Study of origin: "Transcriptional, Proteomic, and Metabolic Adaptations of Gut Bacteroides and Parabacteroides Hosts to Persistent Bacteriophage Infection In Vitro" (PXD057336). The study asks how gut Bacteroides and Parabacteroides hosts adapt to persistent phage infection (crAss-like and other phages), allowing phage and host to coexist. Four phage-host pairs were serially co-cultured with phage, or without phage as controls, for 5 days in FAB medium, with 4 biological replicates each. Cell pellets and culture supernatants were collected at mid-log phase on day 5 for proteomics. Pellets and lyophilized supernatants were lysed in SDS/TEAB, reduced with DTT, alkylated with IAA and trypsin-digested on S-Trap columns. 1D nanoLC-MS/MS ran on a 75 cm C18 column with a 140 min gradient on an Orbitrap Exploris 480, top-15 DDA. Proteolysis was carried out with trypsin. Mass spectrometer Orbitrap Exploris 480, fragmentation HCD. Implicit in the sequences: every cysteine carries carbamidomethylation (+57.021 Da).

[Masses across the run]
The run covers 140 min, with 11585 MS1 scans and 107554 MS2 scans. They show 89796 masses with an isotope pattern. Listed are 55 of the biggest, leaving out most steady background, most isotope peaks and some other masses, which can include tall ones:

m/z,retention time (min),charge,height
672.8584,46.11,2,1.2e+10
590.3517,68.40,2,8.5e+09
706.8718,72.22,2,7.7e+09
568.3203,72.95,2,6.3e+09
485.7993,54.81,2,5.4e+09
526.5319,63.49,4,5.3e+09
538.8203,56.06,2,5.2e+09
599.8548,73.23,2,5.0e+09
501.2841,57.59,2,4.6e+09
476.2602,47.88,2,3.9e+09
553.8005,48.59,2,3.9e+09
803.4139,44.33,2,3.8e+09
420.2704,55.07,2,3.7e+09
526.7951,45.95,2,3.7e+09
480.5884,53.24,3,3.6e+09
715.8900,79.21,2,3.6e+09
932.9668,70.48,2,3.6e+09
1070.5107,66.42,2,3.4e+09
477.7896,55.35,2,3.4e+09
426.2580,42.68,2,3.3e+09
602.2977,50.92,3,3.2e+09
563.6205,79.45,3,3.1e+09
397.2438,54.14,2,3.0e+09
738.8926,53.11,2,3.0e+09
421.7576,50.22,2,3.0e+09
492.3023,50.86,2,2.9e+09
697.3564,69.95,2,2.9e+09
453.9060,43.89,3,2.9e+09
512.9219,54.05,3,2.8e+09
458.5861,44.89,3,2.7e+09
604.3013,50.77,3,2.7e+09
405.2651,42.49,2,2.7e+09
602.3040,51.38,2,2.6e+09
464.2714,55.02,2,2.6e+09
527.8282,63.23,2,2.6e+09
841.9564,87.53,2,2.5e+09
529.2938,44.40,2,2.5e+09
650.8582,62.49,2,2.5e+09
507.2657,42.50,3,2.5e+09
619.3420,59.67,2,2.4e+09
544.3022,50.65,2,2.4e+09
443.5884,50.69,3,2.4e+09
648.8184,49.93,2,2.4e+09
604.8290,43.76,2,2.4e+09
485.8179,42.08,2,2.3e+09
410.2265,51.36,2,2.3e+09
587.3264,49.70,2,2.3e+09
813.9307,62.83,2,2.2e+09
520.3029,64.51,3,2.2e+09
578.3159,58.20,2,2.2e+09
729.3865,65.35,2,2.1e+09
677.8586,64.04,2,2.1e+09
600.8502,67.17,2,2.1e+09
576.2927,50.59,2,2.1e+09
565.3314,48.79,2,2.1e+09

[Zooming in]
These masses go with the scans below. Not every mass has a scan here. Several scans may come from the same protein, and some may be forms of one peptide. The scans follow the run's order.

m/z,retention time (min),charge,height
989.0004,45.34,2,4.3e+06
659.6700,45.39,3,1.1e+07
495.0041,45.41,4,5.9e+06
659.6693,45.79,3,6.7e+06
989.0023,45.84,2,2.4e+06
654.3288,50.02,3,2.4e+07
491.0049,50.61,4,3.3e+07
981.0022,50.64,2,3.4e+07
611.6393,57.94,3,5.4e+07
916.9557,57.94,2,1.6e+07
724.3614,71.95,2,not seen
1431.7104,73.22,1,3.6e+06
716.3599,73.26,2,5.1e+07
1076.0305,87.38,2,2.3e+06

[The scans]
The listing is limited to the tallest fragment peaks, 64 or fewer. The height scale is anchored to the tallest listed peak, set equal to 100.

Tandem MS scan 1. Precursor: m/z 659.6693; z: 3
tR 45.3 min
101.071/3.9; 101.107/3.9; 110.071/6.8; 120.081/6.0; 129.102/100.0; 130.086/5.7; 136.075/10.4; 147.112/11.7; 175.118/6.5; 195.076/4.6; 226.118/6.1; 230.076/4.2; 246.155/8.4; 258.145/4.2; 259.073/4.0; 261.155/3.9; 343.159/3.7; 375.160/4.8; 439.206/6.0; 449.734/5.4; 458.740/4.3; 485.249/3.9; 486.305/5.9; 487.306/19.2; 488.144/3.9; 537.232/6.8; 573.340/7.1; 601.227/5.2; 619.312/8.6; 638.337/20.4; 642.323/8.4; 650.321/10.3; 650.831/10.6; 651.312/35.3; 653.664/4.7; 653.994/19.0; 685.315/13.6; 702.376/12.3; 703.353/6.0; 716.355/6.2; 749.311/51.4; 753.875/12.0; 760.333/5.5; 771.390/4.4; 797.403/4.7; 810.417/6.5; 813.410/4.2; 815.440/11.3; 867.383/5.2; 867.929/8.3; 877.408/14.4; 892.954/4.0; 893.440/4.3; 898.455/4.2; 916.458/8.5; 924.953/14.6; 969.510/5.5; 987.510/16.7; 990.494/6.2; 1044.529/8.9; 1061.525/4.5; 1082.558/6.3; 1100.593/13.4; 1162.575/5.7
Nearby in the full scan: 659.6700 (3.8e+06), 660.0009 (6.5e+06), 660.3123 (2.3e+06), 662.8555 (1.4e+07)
Peak identities: [(147.112, "y1 +K"), (261.155, "y2 +N"), (537.232, "y4 +EM[Oxidation]"), (749.311, "y6 +PD"), (375.160, "y6^2"), (877.408, "y7 +K"), (439.206, "y7^2"), (990.494, "y8 +I"), (1061.525, "y9 +A"), (1162.575, "y10 +T"), (703.353, "y13^2 +GSV"), (753.875, "y14^2 +T"), (810.417, "y15^2 +L"), (867.929, "y16^2 +D"), (924.953, "y17^2 +N"), (716.355, "b7"), (458.740, "b9^2 +VT"), (987.510, "b10 +A"), (1100.593, "b11 +I"), (129.102, "y1-18"), (130.086, "y1-17"), (685.315, "y6-64"), (343.159, "y6-64^2"), (813.410, "y7-64"), (892.954, "y17-64^2"), (226.118, "b2-17"), (898.455, "b9-18"), (449.734, "b9-18^2"), (485.249, "b10-18^2"), (101.107, "a1"), (638.337, "p-64^3"), (653.664, "p-18^3"), (653.994, "p-17^3"), (230.076, "internal ND")]
Interpretation: KNDLTGSVTAIKPDEM[Oxidation]NK (near certain)
Source protein: SusC/RagA family TonB-linked outer membrane protein (DWX27_10575, A0A415NAB7, Bacteroides intestinalis)

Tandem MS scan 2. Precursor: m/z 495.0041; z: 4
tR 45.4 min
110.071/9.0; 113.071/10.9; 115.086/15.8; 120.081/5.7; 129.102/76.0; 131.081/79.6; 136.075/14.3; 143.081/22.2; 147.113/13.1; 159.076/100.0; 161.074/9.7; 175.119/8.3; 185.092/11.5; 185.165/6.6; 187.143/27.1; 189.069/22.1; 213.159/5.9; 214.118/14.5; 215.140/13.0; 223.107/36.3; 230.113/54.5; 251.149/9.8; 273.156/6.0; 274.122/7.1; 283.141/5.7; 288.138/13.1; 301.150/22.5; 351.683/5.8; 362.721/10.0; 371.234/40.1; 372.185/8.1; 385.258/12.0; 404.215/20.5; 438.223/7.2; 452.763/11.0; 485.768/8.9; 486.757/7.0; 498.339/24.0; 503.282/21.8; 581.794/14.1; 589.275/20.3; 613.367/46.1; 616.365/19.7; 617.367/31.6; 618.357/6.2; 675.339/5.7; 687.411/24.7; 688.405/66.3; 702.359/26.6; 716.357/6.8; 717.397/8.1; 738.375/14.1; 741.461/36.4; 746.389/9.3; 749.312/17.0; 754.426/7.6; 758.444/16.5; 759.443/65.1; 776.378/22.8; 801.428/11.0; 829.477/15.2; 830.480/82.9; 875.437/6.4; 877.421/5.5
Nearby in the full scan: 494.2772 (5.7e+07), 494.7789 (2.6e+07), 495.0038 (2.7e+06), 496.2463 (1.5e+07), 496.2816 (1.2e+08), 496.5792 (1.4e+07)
The same neutral mass as scan 1, at another charge and at about the same time. Recurring here: that scan's b7, y1 and y6.
Peak identities: [(147.113, "y1 +K"), (131.081, "y2^2 +N"), (749.312, "y6"), (581.794, "y10^2"), (716.357, "b7"), (129.102, "y1-18"), (113.071, "b2-18^2")]
Interpretation: KNDLTGSVTAIKPDEM[Oxidation]NK (very likely)
Source protein: SusC/RagA family TonB-linked outer membrane protein (DWX27_10575, A0A415NAB7, Bacteroides intestinalis)
Further peaks fit a co-eluting peptide: SAAAALVGAEK (2+, m/z 494.28): b2 159.076, b3 230.113, b4 301.150, b5 372.185, y4 404.215, y5 503.282, y6 616.365, y8 758.444, y9 829.477

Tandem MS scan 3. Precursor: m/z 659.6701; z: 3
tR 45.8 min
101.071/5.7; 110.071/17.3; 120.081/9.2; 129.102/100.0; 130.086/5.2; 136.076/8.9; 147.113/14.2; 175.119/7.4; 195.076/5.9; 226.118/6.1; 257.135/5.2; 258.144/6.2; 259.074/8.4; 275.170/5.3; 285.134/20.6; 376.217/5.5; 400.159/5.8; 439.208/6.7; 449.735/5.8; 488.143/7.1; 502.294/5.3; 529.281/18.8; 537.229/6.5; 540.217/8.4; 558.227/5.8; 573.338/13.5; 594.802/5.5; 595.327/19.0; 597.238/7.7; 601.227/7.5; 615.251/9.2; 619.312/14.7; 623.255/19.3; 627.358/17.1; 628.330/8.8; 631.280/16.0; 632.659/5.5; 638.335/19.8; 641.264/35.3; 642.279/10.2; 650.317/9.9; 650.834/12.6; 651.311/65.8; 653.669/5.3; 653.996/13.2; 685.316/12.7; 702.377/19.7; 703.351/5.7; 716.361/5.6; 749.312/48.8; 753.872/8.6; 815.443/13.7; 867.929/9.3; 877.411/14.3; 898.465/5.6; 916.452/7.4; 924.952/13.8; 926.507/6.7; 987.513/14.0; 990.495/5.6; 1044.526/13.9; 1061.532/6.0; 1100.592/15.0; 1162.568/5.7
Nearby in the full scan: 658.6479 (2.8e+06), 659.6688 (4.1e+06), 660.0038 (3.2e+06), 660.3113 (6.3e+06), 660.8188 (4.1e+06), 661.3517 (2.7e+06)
Same neutral mass as scan 2, in a different charge state and at about the same time. Recurring here: scan 2's b7, y1 and y6.
Peak identities: [(147.113, "y1 +K"), (537.229, "y4 +EM[Oxidation]N"), (749.312, "y6 +PD"), (877.411, "y7 +K"), (439.208, "y7^2"), (990.495, "y8 +I"), (1061.532, "y9 +A"), (1162.568, "y10 +T"), (703.351, "y13^2 +GSV"), (753.872, "y14^2 +T"), (867.929, "y16^2 +DL"), (924.952, "y17^2 +N"), (716.361, "b7"), (987.513, "b10 +VTA"), (1100.592, "b11 +I"), (129.102, "y1-18"), (130.086, "y1-17"), (685.316, "y6-64"), (916.452, "y17-17^2"), (226.118, "b2-17"), (898.465, "b9-18"), (449.735, "b9-18^2"), (638.335, "p-64^3"), (653.669, "p-18^3"), (653.996, "p-17^3")]
Interpretation: KNDLTGSVTAIKPDEM[Oxidation]NK (near certain)
Source protein: SusC/RagA family TonB-linked outer membrane protein (DWX27_10575, A0A415NAB7, Bacteroides intestinalis)
Further peaks fit a co-eluting peptide: QM[Oxidation]DNLEANLQK (2+, m/z 660.31): y2 275.170, y4 502.294, y5 573.338, y6 702.377, y9 1044.526

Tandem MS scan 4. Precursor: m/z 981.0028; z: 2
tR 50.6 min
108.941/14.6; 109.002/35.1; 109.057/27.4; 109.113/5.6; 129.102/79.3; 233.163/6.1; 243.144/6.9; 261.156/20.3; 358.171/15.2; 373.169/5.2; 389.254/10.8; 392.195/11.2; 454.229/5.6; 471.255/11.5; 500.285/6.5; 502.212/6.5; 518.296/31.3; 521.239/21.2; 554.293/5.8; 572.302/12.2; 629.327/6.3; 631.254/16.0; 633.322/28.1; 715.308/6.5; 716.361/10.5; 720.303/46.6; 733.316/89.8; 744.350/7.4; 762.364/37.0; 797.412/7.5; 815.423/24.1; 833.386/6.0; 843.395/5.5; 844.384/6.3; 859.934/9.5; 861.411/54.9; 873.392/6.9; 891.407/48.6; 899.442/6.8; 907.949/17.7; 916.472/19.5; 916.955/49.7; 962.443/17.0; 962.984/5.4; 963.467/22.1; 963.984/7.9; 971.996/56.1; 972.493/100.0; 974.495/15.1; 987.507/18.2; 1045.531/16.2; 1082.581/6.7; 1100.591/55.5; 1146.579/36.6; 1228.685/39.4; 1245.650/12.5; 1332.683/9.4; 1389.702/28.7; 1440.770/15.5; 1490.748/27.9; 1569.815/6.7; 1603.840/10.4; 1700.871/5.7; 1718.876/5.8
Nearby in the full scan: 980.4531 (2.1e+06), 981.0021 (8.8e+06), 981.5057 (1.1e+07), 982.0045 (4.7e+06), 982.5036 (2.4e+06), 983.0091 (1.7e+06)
Relative to scan 1, the neutral mass is about 16.00 Da lighter. Shared peaks include that scan's b7, b10, b11 and y2. Shifted by that mass: that scan's y4 to 521.239, y6 to 733.316, y7 to 861.411, y8 to 974.495, y9 to 1045.531.
Peak identities: [(261.156, "y2 +NK"), (392.195, "y3 +M"), (521.239, "y4 +E"), (733.316, "y6 +PD"), (861.411, "y7 +K"), (974.495, "y8 +I"), (1045.531, "y9 +A"), (1146.579, "y10 +T"), (1245.650, "y11 +V"), (1332.683, "y12 +S"), (1389.702, "y13 +G"), (1490.748, "y14 +T"), (1603.840, "y15 +L"), (859.934, "y16^2 +D"), (916.955, "y17^2 +N"), (243.144, "b2 +KN"), (358.171, "b3 +D"), (471.255, "b4 +L"), (572.302, "b5 +T"), (629.327, "b6 +G"), (716.361, "b7 +S"), (815.423, "b8 +V"), (916.472, "b9 +T"), (987.507, "b10 +A"), (1100.591, "b11 +I"), (1228.685, "b12 +K"), (1440.770, "b14 +PD"), (1569.815, "b15 +E"), (907.949, "b17^2 +MN"), (129.102, "y1-18"), (715.308, "y6-18"), (843.395, "y7-18"), (844.384, "y7-17"), (454.229, "b4-17"), (554.293, "b5-18"), (797.412, "b8-18"), (899.442, "b9-17"), (1082.581, "b11-18"), (971.996, "p-18^2"), (972.493, "p-17^2")]
Interpretation: KNDLTGSVTAIKPDEMNK (near certain)
Source protein: SusC/RagA family TonB-linked outer membrane protein (DWX27_10575, A0A415NAB7, Bacteroides intestinalis)

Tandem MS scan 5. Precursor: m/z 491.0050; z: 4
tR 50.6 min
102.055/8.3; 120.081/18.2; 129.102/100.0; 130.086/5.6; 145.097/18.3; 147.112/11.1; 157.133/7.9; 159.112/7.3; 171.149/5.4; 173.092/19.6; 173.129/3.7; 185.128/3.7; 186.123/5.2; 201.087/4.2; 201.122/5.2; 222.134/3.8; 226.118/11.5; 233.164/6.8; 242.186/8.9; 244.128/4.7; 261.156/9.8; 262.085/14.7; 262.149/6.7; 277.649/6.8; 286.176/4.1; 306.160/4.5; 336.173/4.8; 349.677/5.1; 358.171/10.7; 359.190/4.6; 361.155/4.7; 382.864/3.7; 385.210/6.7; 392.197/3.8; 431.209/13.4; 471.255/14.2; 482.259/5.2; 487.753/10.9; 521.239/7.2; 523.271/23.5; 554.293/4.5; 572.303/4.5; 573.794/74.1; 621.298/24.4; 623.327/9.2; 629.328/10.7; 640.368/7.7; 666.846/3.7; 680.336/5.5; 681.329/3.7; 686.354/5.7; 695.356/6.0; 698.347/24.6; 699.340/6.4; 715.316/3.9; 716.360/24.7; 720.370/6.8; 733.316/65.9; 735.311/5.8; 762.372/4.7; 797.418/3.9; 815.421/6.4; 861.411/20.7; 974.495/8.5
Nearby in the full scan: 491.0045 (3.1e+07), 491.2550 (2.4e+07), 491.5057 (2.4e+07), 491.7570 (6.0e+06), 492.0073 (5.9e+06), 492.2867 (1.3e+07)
The same neutral mass as scan 4, in a different charge state and at about the same time. Shared peaks include scan 4's b7, b8, y2, y3, y4, y6, y7 and y8.
Peak identities: [(147.112, "y1 +K"), (261.156, "y2 +N"), (392.197, "y3 +M"), (521.239, "y4 +E"), (733.316, "y6 +PD"), (861.411, "y7 +K"), (431.209, "y7^2"), (974.495, "y8 +I"), (487.753, "y8^2"), (523.271, "y9^2 +A"), (573.794, "y10^2 +T"), (382.864, "y10^3"), (623.327, "y11^2 +V"), (666.846, "y12^2 +S"), (695.356, "y13^2 +G"), (358.171, "b3 +KND"), (471.255, "b4 +L"), (572.303, "b5 +T"), (629.328, "b6 +G"), (716.360, "b7 +S"), (815.421, "b8 +V"), (129.102, "y1-18"), (130.086, "y1-17"), (244.128, "y2-17"), (686.354, "y13-18^2"), (226.118, "b2-17"), (554.293, "b5-18"), (277.649, "b5-18^2"), (306.160, "b6-18^2"), (698.347, "b7-18"), (349.677, "b7-18^2"), (797.418, "b8-18"), (145.097, "internal TA-28"), (157.133, "internal AI-28"), (173.092, "internal TA"), (173.129, "internal VT-28"), (185.128, "internal AI"), (201.122, "internal VT"), (242.186, "internal IK"), (286.176, "internal TAI"), (359.190, "internal LTGS"), (102.055, "imm E")]
Interpretation: KNDLTGSVTAIKPDEMNK (near certain)
Source protein: SusC/RagA family TonB-linked outer membrane protein (DWX27_10575, A0A415NAB7, Bacteroides intestinalis)

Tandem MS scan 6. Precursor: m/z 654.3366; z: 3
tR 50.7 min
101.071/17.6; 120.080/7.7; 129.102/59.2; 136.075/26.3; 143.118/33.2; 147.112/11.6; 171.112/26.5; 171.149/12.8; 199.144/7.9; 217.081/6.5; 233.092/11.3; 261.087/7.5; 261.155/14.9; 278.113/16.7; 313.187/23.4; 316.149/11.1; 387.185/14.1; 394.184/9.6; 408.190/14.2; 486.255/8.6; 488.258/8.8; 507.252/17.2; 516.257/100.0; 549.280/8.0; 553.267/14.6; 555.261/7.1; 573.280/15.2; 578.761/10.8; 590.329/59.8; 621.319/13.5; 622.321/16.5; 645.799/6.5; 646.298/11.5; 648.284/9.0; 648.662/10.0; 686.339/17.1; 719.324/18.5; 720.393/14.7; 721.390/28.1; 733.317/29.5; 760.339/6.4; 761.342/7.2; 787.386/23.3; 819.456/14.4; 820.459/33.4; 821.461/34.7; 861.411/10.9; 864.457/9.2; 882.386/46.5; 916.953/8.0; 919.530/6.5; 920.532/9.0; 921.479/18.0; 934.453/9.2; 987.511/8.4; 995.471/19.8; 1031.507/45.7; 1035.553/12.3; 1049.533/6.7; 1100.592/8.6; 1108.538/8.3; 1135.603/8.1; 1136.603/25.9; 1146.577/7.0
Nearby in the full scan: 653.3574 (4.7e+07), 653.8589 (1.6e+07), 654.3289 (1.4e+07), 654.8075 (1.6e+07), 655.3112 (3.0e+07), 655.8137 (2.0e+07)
Same neutral mass as scan 5, in a different charge state and at about the same time. Shared peaks include scan 5's y1, y2, y6 and y7.
Peak identities: [(147.112, "y1 +K"), (261.155, "y2 +N"), (733.317, "y6"), (861.411, "y7 +K"), (1146.577, "y10 +TAI"), (916.953, "y17^2"), (987.511, "b10"), (1100.592, "b11 +I"), (129.102, "y1-18"), (648.662, "p-17^3")]
Interpretation: KNDLTGSVTAIKPDEMNK (very likely)
Source protein: SusC/RagA family TonB-linked outer membrane protein (DWX27_10575, A0A415NAB7, Bacteroides intestinalis)
Further peaks fit a co-eluting peptide: YNPFTHTICR (2+, m/z 654.81): b2 278.113, y4 549.280, y5 686.339, b6 760.339, y6 787.386, y7 934.453, y8 1031.507

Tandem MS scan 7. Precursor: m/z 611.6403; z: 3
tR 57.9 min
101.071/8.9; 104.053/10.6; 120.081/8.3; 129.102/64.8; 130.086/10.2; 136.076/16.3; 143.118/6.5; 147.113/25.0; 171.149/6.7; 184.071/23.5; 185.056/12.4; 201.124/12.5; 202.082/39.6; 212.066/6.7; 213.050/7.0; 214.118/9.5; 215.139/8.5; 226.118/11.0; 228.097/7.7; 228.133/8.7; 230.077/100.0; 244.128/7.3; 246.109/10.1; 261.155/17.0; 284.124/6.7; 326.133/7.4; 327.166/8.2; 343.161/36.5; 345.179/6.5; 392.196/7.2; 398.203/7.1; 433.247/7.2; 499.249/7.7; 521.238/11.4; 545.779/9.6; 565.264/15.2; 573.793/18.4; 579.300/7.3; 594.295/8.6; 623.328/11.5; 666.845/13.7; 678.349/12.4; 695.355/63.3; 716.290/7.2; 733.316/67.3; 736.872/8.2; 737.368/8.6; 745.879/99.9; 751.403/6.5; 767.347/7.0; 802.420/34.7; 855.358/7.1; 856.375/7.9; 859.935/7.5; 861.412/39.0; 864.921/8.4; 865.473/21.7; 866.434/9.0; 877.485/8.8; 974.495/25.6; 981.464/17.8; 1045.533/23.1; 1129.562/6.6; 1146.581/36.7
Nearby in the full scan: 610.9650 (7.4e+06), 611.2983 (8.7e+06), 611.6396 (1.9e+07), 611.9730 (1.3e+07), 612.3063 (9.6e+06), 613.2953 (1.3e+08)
Relative to scan 6, this peptide measures about 128.09 Da lighter. Recurring here: scan 6's y1, y2, y6, y7 and y10.
Peak identities: [(147.113, "y1 +K"), (261.155, "y2 +N"), (392.196, "y3 +M"), (521.238, "y4 +E"), (733.316, "y6 +PD"), (861.412, "y7 +K"), (974.495, "y8 +I"), (1045.533, "y9 +A"), (1146.581, "y10 +T"), (573.793, "y10^2"), (623.328, "y11^2 +V"), (666.845, "y12^2 +S"), (695.355, "y13^2 +G"), (745.879, "y14^2 +T"), (802.420, "y15^2 +L"), (859.935, "y16^2 +D"), (230.077, "b2 +ND"), (343.161, "b3 +L"), (129.102, "y1-18"), (130.086, "y1-17"), (244.128, "y2-17"), (716.290, "y6-17"), (1129.562, "y10-17"), (736.872, "y14-18^2"), (737.368, "y14-17^2"), (212.066, "b2-18"), (213.050, "b2-17"), (326.133, "b3-17"), (202.082, "a2"), (201.124, "internal VT"), (215.139, "internal LT"), (228.097, "internal TGS-18"), (246.109, "internal TGS"), (345.179, "internal TGSV"), (104.053, "imm M")]
Interpretation: NDLTGSVTAIKPDEMNK (near certain)
Source protein: SusC/RagA family TonB-linked outer membrane protein (DWX27_10575, A0A415NAB7, Bacteroides intestinalis)

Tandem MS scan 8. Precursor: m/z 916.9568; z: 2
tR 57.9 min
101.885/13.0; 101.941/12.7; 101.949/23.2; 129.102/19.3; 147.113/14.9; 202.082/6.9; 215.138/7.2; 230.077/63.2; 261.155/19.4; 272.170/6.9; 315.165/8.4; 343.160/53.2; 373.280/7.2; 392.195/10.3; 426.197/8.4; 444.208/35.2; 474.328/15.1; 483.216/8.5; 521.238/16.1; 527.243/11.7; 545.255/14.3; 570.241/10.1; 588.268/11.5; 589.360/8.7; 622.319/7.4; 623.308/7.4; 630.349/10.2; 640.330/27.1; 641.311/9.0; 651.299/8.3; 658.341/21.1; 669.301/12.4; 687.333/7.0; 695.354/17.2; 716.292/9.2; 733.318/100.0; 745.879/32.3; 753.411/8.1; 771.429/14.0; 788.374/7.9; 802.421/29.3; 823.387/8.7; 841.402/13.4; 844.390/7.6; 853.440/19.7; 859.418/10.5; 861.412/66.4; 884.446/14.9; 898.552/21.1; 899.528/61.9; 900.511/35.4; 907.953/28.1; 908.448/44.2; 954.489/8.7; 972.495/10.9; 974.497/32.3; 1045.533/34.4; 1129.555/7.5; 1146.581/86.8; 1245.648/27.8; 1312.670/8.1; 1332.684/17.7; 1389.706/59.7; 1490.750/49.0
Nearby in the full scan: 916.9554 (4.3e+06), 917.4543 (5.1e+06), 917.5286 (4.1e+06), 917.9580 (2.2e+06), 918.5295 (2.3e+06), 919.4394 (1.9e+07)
The same neutral mass as scan 7, at another charge and at about the same time. Recurring here: scan 7's y6, y7, y8, y9, y10, y13^2, y14^2 and y15^2.
Peak identities: [(147.113, "y1 +K"), (261.155, "y2 +N"), (392.195, "y3 +M"), (521.238, "y4 +E"), (733.318, "y6 +PD"), (861.412, "y7 +K"), (974.497, "y8 +I"), (1045.533, "y9 +A"), (1146.581, "y10 +T"), (1245.648, "y11 +V"), (1332.684, "y12 +S"), (1389.706, "y13 +G"), (695.354, "y13^2"), (1490.750, "y14 +T"), (745.879, "y14^2"), (802.421, "y15^2 +L"), (230.077, "b2 +ND"), (343.160, "b3 +L"), (444.208, "b4 +T"), (687.333, "b7 +GSV"), (788.374, "b8 +T"), (859.418, "b9 +A"), (972.495, "b10 +I"), (1312.670, "b13 +KPD"), (129.102, "y1-18"), (716.292, "y6-17"), (844.390, "y7-17"), (1129.555, "y10-17"), (426.197, "b4-18"), (483.216, "b5-18"), (841.402, "b9-18"), (954.489, "b10-18"), (202.082, "a2"), (315.165, "a3"), (907.953, "p-18^2"), (908.448, "p-17^2"), (215.138, "internal LT")]
Interpretation: NDLTGSVTAIKPDEMNK (near certain)
Source protein: SusC/RagA family TonB-linked outer membrane protein (DWX27_10575, A0A415NAB7, Bacteroides intestinalis)

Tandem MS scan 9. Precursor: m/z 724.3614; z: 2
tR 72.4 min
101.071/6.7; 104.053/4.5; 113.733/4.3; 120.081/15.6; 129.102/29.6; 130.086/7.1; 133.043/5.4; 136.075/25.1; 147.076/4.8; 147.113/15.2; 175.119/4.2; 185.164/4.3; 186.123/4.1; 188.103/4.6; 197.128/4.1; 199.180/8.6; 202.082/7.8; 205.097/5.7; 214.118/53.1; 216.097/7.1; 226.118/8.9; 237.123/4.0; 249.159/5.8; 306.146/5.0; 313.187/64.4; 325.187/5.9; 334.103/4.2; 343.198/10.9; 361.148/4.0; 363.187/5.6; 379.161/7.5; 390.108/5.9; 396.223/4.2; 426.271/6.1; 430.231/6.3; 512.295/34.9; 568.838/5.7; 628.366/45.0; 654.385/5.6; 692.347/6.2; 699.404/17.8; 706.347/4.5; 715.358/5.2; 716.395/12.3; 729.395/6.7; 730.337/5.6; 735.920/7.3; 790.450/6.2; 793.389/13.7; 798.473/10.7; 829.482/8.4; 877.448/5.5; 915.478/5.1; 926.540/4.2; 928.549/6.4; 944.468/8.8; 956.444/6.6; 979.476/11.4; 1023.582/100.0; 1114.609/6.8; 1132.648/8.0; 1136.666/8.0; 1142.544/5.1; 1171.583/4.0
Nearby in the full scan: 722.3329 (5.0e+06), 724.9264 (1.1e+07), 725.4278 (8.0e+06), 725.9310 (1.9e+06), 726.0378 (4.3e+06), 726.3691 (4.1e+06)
Peak identities: [(147.113, "y1 +K"), (716.395, "y7"), (829.482, "y8 +I"), (928.549, "y9 +V"), (1114.609, "y11 +GE"), (334.103, "b3 +DAM[Oxidation]"), (129.102, "y1-18"), (130.086, "y1-17"), (715.358, "p-18^2"), (104.053, "imm M")]
Interpretation: DAM[Oxidation]GEVIGANVVEK (very likely)
Source protein: SusC/RagA family TonB-linked outer membrane protein (DWX27_10575, A0A415NAB7, Bacteroides intestinalis)
Further peaks fit a co-eluting peptide: VNVLPQVAPPTVSK (2+, m/z 724.93): b2 214.118, b3 313.187, b4 426.271, y6 628.366, y7 699.404, y8 798.473, y10 1023.582, y11 1136.666

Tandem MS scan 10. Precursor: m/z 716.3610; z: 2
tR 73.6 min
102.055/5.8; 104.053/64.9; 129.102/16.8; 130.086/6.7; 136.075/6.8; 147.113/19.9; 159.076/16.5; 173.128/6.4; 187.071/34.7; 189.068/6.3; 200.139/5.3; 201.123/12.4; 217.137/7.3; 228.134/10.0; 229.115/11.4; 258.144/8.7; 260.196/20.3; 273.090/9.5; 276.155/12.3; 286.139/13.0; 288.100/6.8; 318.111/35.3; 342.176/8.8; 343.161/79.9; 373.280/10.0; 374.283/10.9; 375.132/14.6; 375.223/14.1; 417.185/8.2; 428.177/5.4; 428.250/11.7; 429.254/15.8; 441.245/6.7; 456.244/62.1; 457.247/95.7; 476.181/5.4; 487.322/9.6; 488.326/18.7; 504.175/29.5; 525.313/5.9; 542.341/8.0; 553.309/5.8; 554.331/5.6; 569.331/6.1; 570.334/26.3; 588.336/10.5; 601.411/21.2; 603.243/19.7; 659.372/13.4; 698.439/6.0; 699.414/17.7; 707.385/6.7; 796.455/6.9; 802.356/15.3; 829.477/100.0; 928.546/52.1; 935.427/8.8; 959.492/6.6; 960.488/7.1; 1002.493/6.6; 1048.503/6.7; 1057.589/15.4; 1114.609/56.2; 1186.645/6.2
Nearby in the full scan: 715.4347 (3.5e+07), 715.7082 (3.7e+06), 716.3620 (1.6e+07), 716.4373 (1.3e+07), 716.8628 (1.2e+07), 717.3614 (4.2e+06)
Against scan 9, this peptide measures about 16.00 Da lighter. Shared peaks include scan 9's y1, y8, y9 and y11. Shifted by that mass: scan 9's b3 to 318.111.
Peak identities: [(147.113, "y1 +K"), (276.155, "y2 +E"), (375.223, "y3 +V"), (588.336, "y5 +NV"), (659.372, "y6 +A"), (829.477, "y8 +IG"), (928.546, "y9 +V"), (1057.589, "y10 +E"), (1114.609, "y11 +G"), (187.071, "b2 +DA"), (318.111, "b3 +M"), (375.132, "b4 +G"), (504.175, "b5 +E"), (603.243, "b6 +V"), (129.102, "y1-18"), (130.086, "y1-17"), (258.144, "y2-18"), (159.076, "a2"), (476.181, "a5"), (189.068, "internal MG"), (286.139, "internal GEV"), (342.176, "internal GANV"), (102.055, "imm E"), (104.053, "imm M")]
Interpretation: DAMGEVIGANVVEK (near certain)
Source protein: SusC/RagA family TonB-linked outer membrane protein (DWX27_10575, A0A415NAB7, Bacteroides intestinalis)

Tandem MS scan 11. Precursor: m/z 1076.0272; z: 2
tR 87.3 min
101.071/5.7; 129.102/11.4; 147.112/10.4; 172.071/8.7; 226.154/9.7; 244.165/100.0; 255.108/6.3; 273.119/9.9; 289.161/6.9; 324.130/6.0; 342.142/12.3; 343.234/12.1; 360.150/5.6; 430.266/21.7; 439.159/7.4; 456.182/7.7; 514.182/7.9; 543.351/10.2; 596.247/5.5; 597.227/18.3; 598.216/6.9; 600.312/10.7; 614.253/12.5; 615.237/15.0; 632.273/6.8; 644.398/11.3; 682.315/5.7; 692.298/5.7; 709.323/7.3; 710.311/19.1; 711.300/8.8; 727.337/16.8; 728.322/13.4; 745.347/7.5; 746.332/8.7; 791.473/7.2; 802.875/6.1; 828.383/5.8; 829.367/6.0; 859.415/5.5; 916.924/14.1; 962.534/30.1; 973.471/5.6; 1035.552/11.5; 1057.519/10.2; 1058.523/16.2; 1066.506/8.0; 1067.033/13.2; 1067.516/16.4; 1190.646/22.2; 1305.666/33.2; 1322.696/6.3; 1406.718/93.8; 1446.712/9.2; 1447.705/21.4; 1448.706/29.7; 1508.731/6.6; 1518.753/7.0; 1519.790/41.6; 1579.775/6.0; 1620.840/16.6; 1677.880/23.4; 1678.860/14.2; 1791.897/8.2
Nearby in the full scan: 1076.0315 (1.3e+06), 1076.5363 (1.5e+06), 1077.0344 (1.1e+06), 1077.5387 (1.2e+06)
Peak identities: [(147.112, "y1 +K"), (244.165, "y2 +P"), (343.234, "y3 +V"), (430.266, "y4 +S"), (543.351, "y5 +L"), (644.398, "y6 +T"), (791.473, "y7 +F"), (962.534, "y9 +GN"), (1190.646, "y11 +LD"), (1305.666, "y12 +D"), (1406.718, "y13 +T"), (1519.790, "y14 +I"), (1620.840, "y15 +T"), (1677.880, "y16 +G"), (1791.897, "y17 +N"), (172.071, "b2 +GN"), (273.119, "b3 +T"), (360.150, "b4 +S"), (632.273, "b7 +NGT"), (745.347, "b8 +I"), (129.102, "y1-18"), (226.154, "y2-18"), (255.108, "b3-18"), (342.142, "b4-18"), (456.182, "b5-18"), (514.182, "b6-17"), (614.253, "b7-18"), (615.237, "b7-17"), (727.337, "b8-18"), (728.322, "b8-17"), (828.383, "b9-18"), (829.367, "b9-17"), (1067.033, "p-18^2"), (1067.516, "p-17^2")]
Interpretation: GNTSNGTITDLDGNFTLSVPK (near certain)
Source protein: SusC/RagA family TonB-linked outer membrane protein (DWX27_10575, A0A415NAB7, Bacteroides intestinalis)

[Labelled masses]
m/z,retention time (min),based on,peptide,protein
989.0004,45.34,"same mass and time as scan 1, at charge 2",KNDLTGSVTAIKPDEM[Oxidation]NK,SusC/RagA family TonB-linked outer membrane protein (A0A415NAB7)
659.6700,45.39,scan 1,KNDLTGSVTAIKPDEM[Oxidation]NK,SusC/RagA family TonB-linked outer membrane protein (A0A415NAB7)
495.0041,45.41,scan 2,KNDLTGSVTAIKPDEM[Oxidation]NK,SusC/RagA family TonB-linked outer membrane protein (A0A415NAB7)
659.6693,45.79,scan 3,KNDLTGSVTAIKPDEM[Oxidation]NK,SusC/RagA family TonB-linked outer membrane protein (A0A415NAB7)
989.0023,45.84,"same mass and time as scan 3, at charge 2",KNDLTGSVTAIKPDEM[Oxidation]NK,SusC/RagA family TonB-linked outer membrane protein (A0A415NAB7)
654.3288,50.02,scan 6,KNDLTGSVTAIKPDEMNK,SusC/RagA family TonB-linked outer membrane protein (A0A415NAB7)
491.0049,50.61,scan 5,KNDLTGSVTAIKPDEMNK,SusC/RagA family TonB-linked outer membrane protein (A0A415NAB7)
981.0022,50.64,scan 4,KNDLTGSVTAIKPDEMNK,SusC/RagA family TonB-linked outer membrane protein (A0A415NAB7)
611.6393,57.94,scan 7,NDLTGSVTAIKPDEMNK,SusC/RagA family TonB-linked outer membrane protein (A0A415NAB7)
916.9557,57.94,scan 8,NDLTGSVTAIKPDEMNK,SusC/RagA family TonB-linked outer membrane protein (A0A415NAB7)
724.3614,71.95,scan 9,DAM[Oxidation]GEVIGANVVEK,SusC/RagA family TonB-linked outer membrane protein (A0A415NAB7)
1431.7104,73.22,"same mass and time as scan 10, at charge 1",DAMGEVIGANVVEK,SusC/RagA family TonB-linked outer membrane protein (A0A415NAB7)
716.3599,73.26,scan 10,DAMGEVIGANVVEK,SusC/RagA family TonB-linked outer membrane protein (A0A415NAB7)
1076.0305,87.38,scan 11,GNTSNGTITDLDGNFTLSVPK,SusC/RagA family TonB-linked outer membrane protein (A0A415NAB7)

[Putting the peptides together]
- Scans 1, 2, 3, 4, 5, 6, 7, 8, 9, 10 and 11: 4 peptides of SusC/RagA family TonB-linked outer membrane protein (DWX27_10575, A0A415NAB7, Bacteroides intestinalis). These scans cover residues 38-72 and 118-135 of its 1031 residues.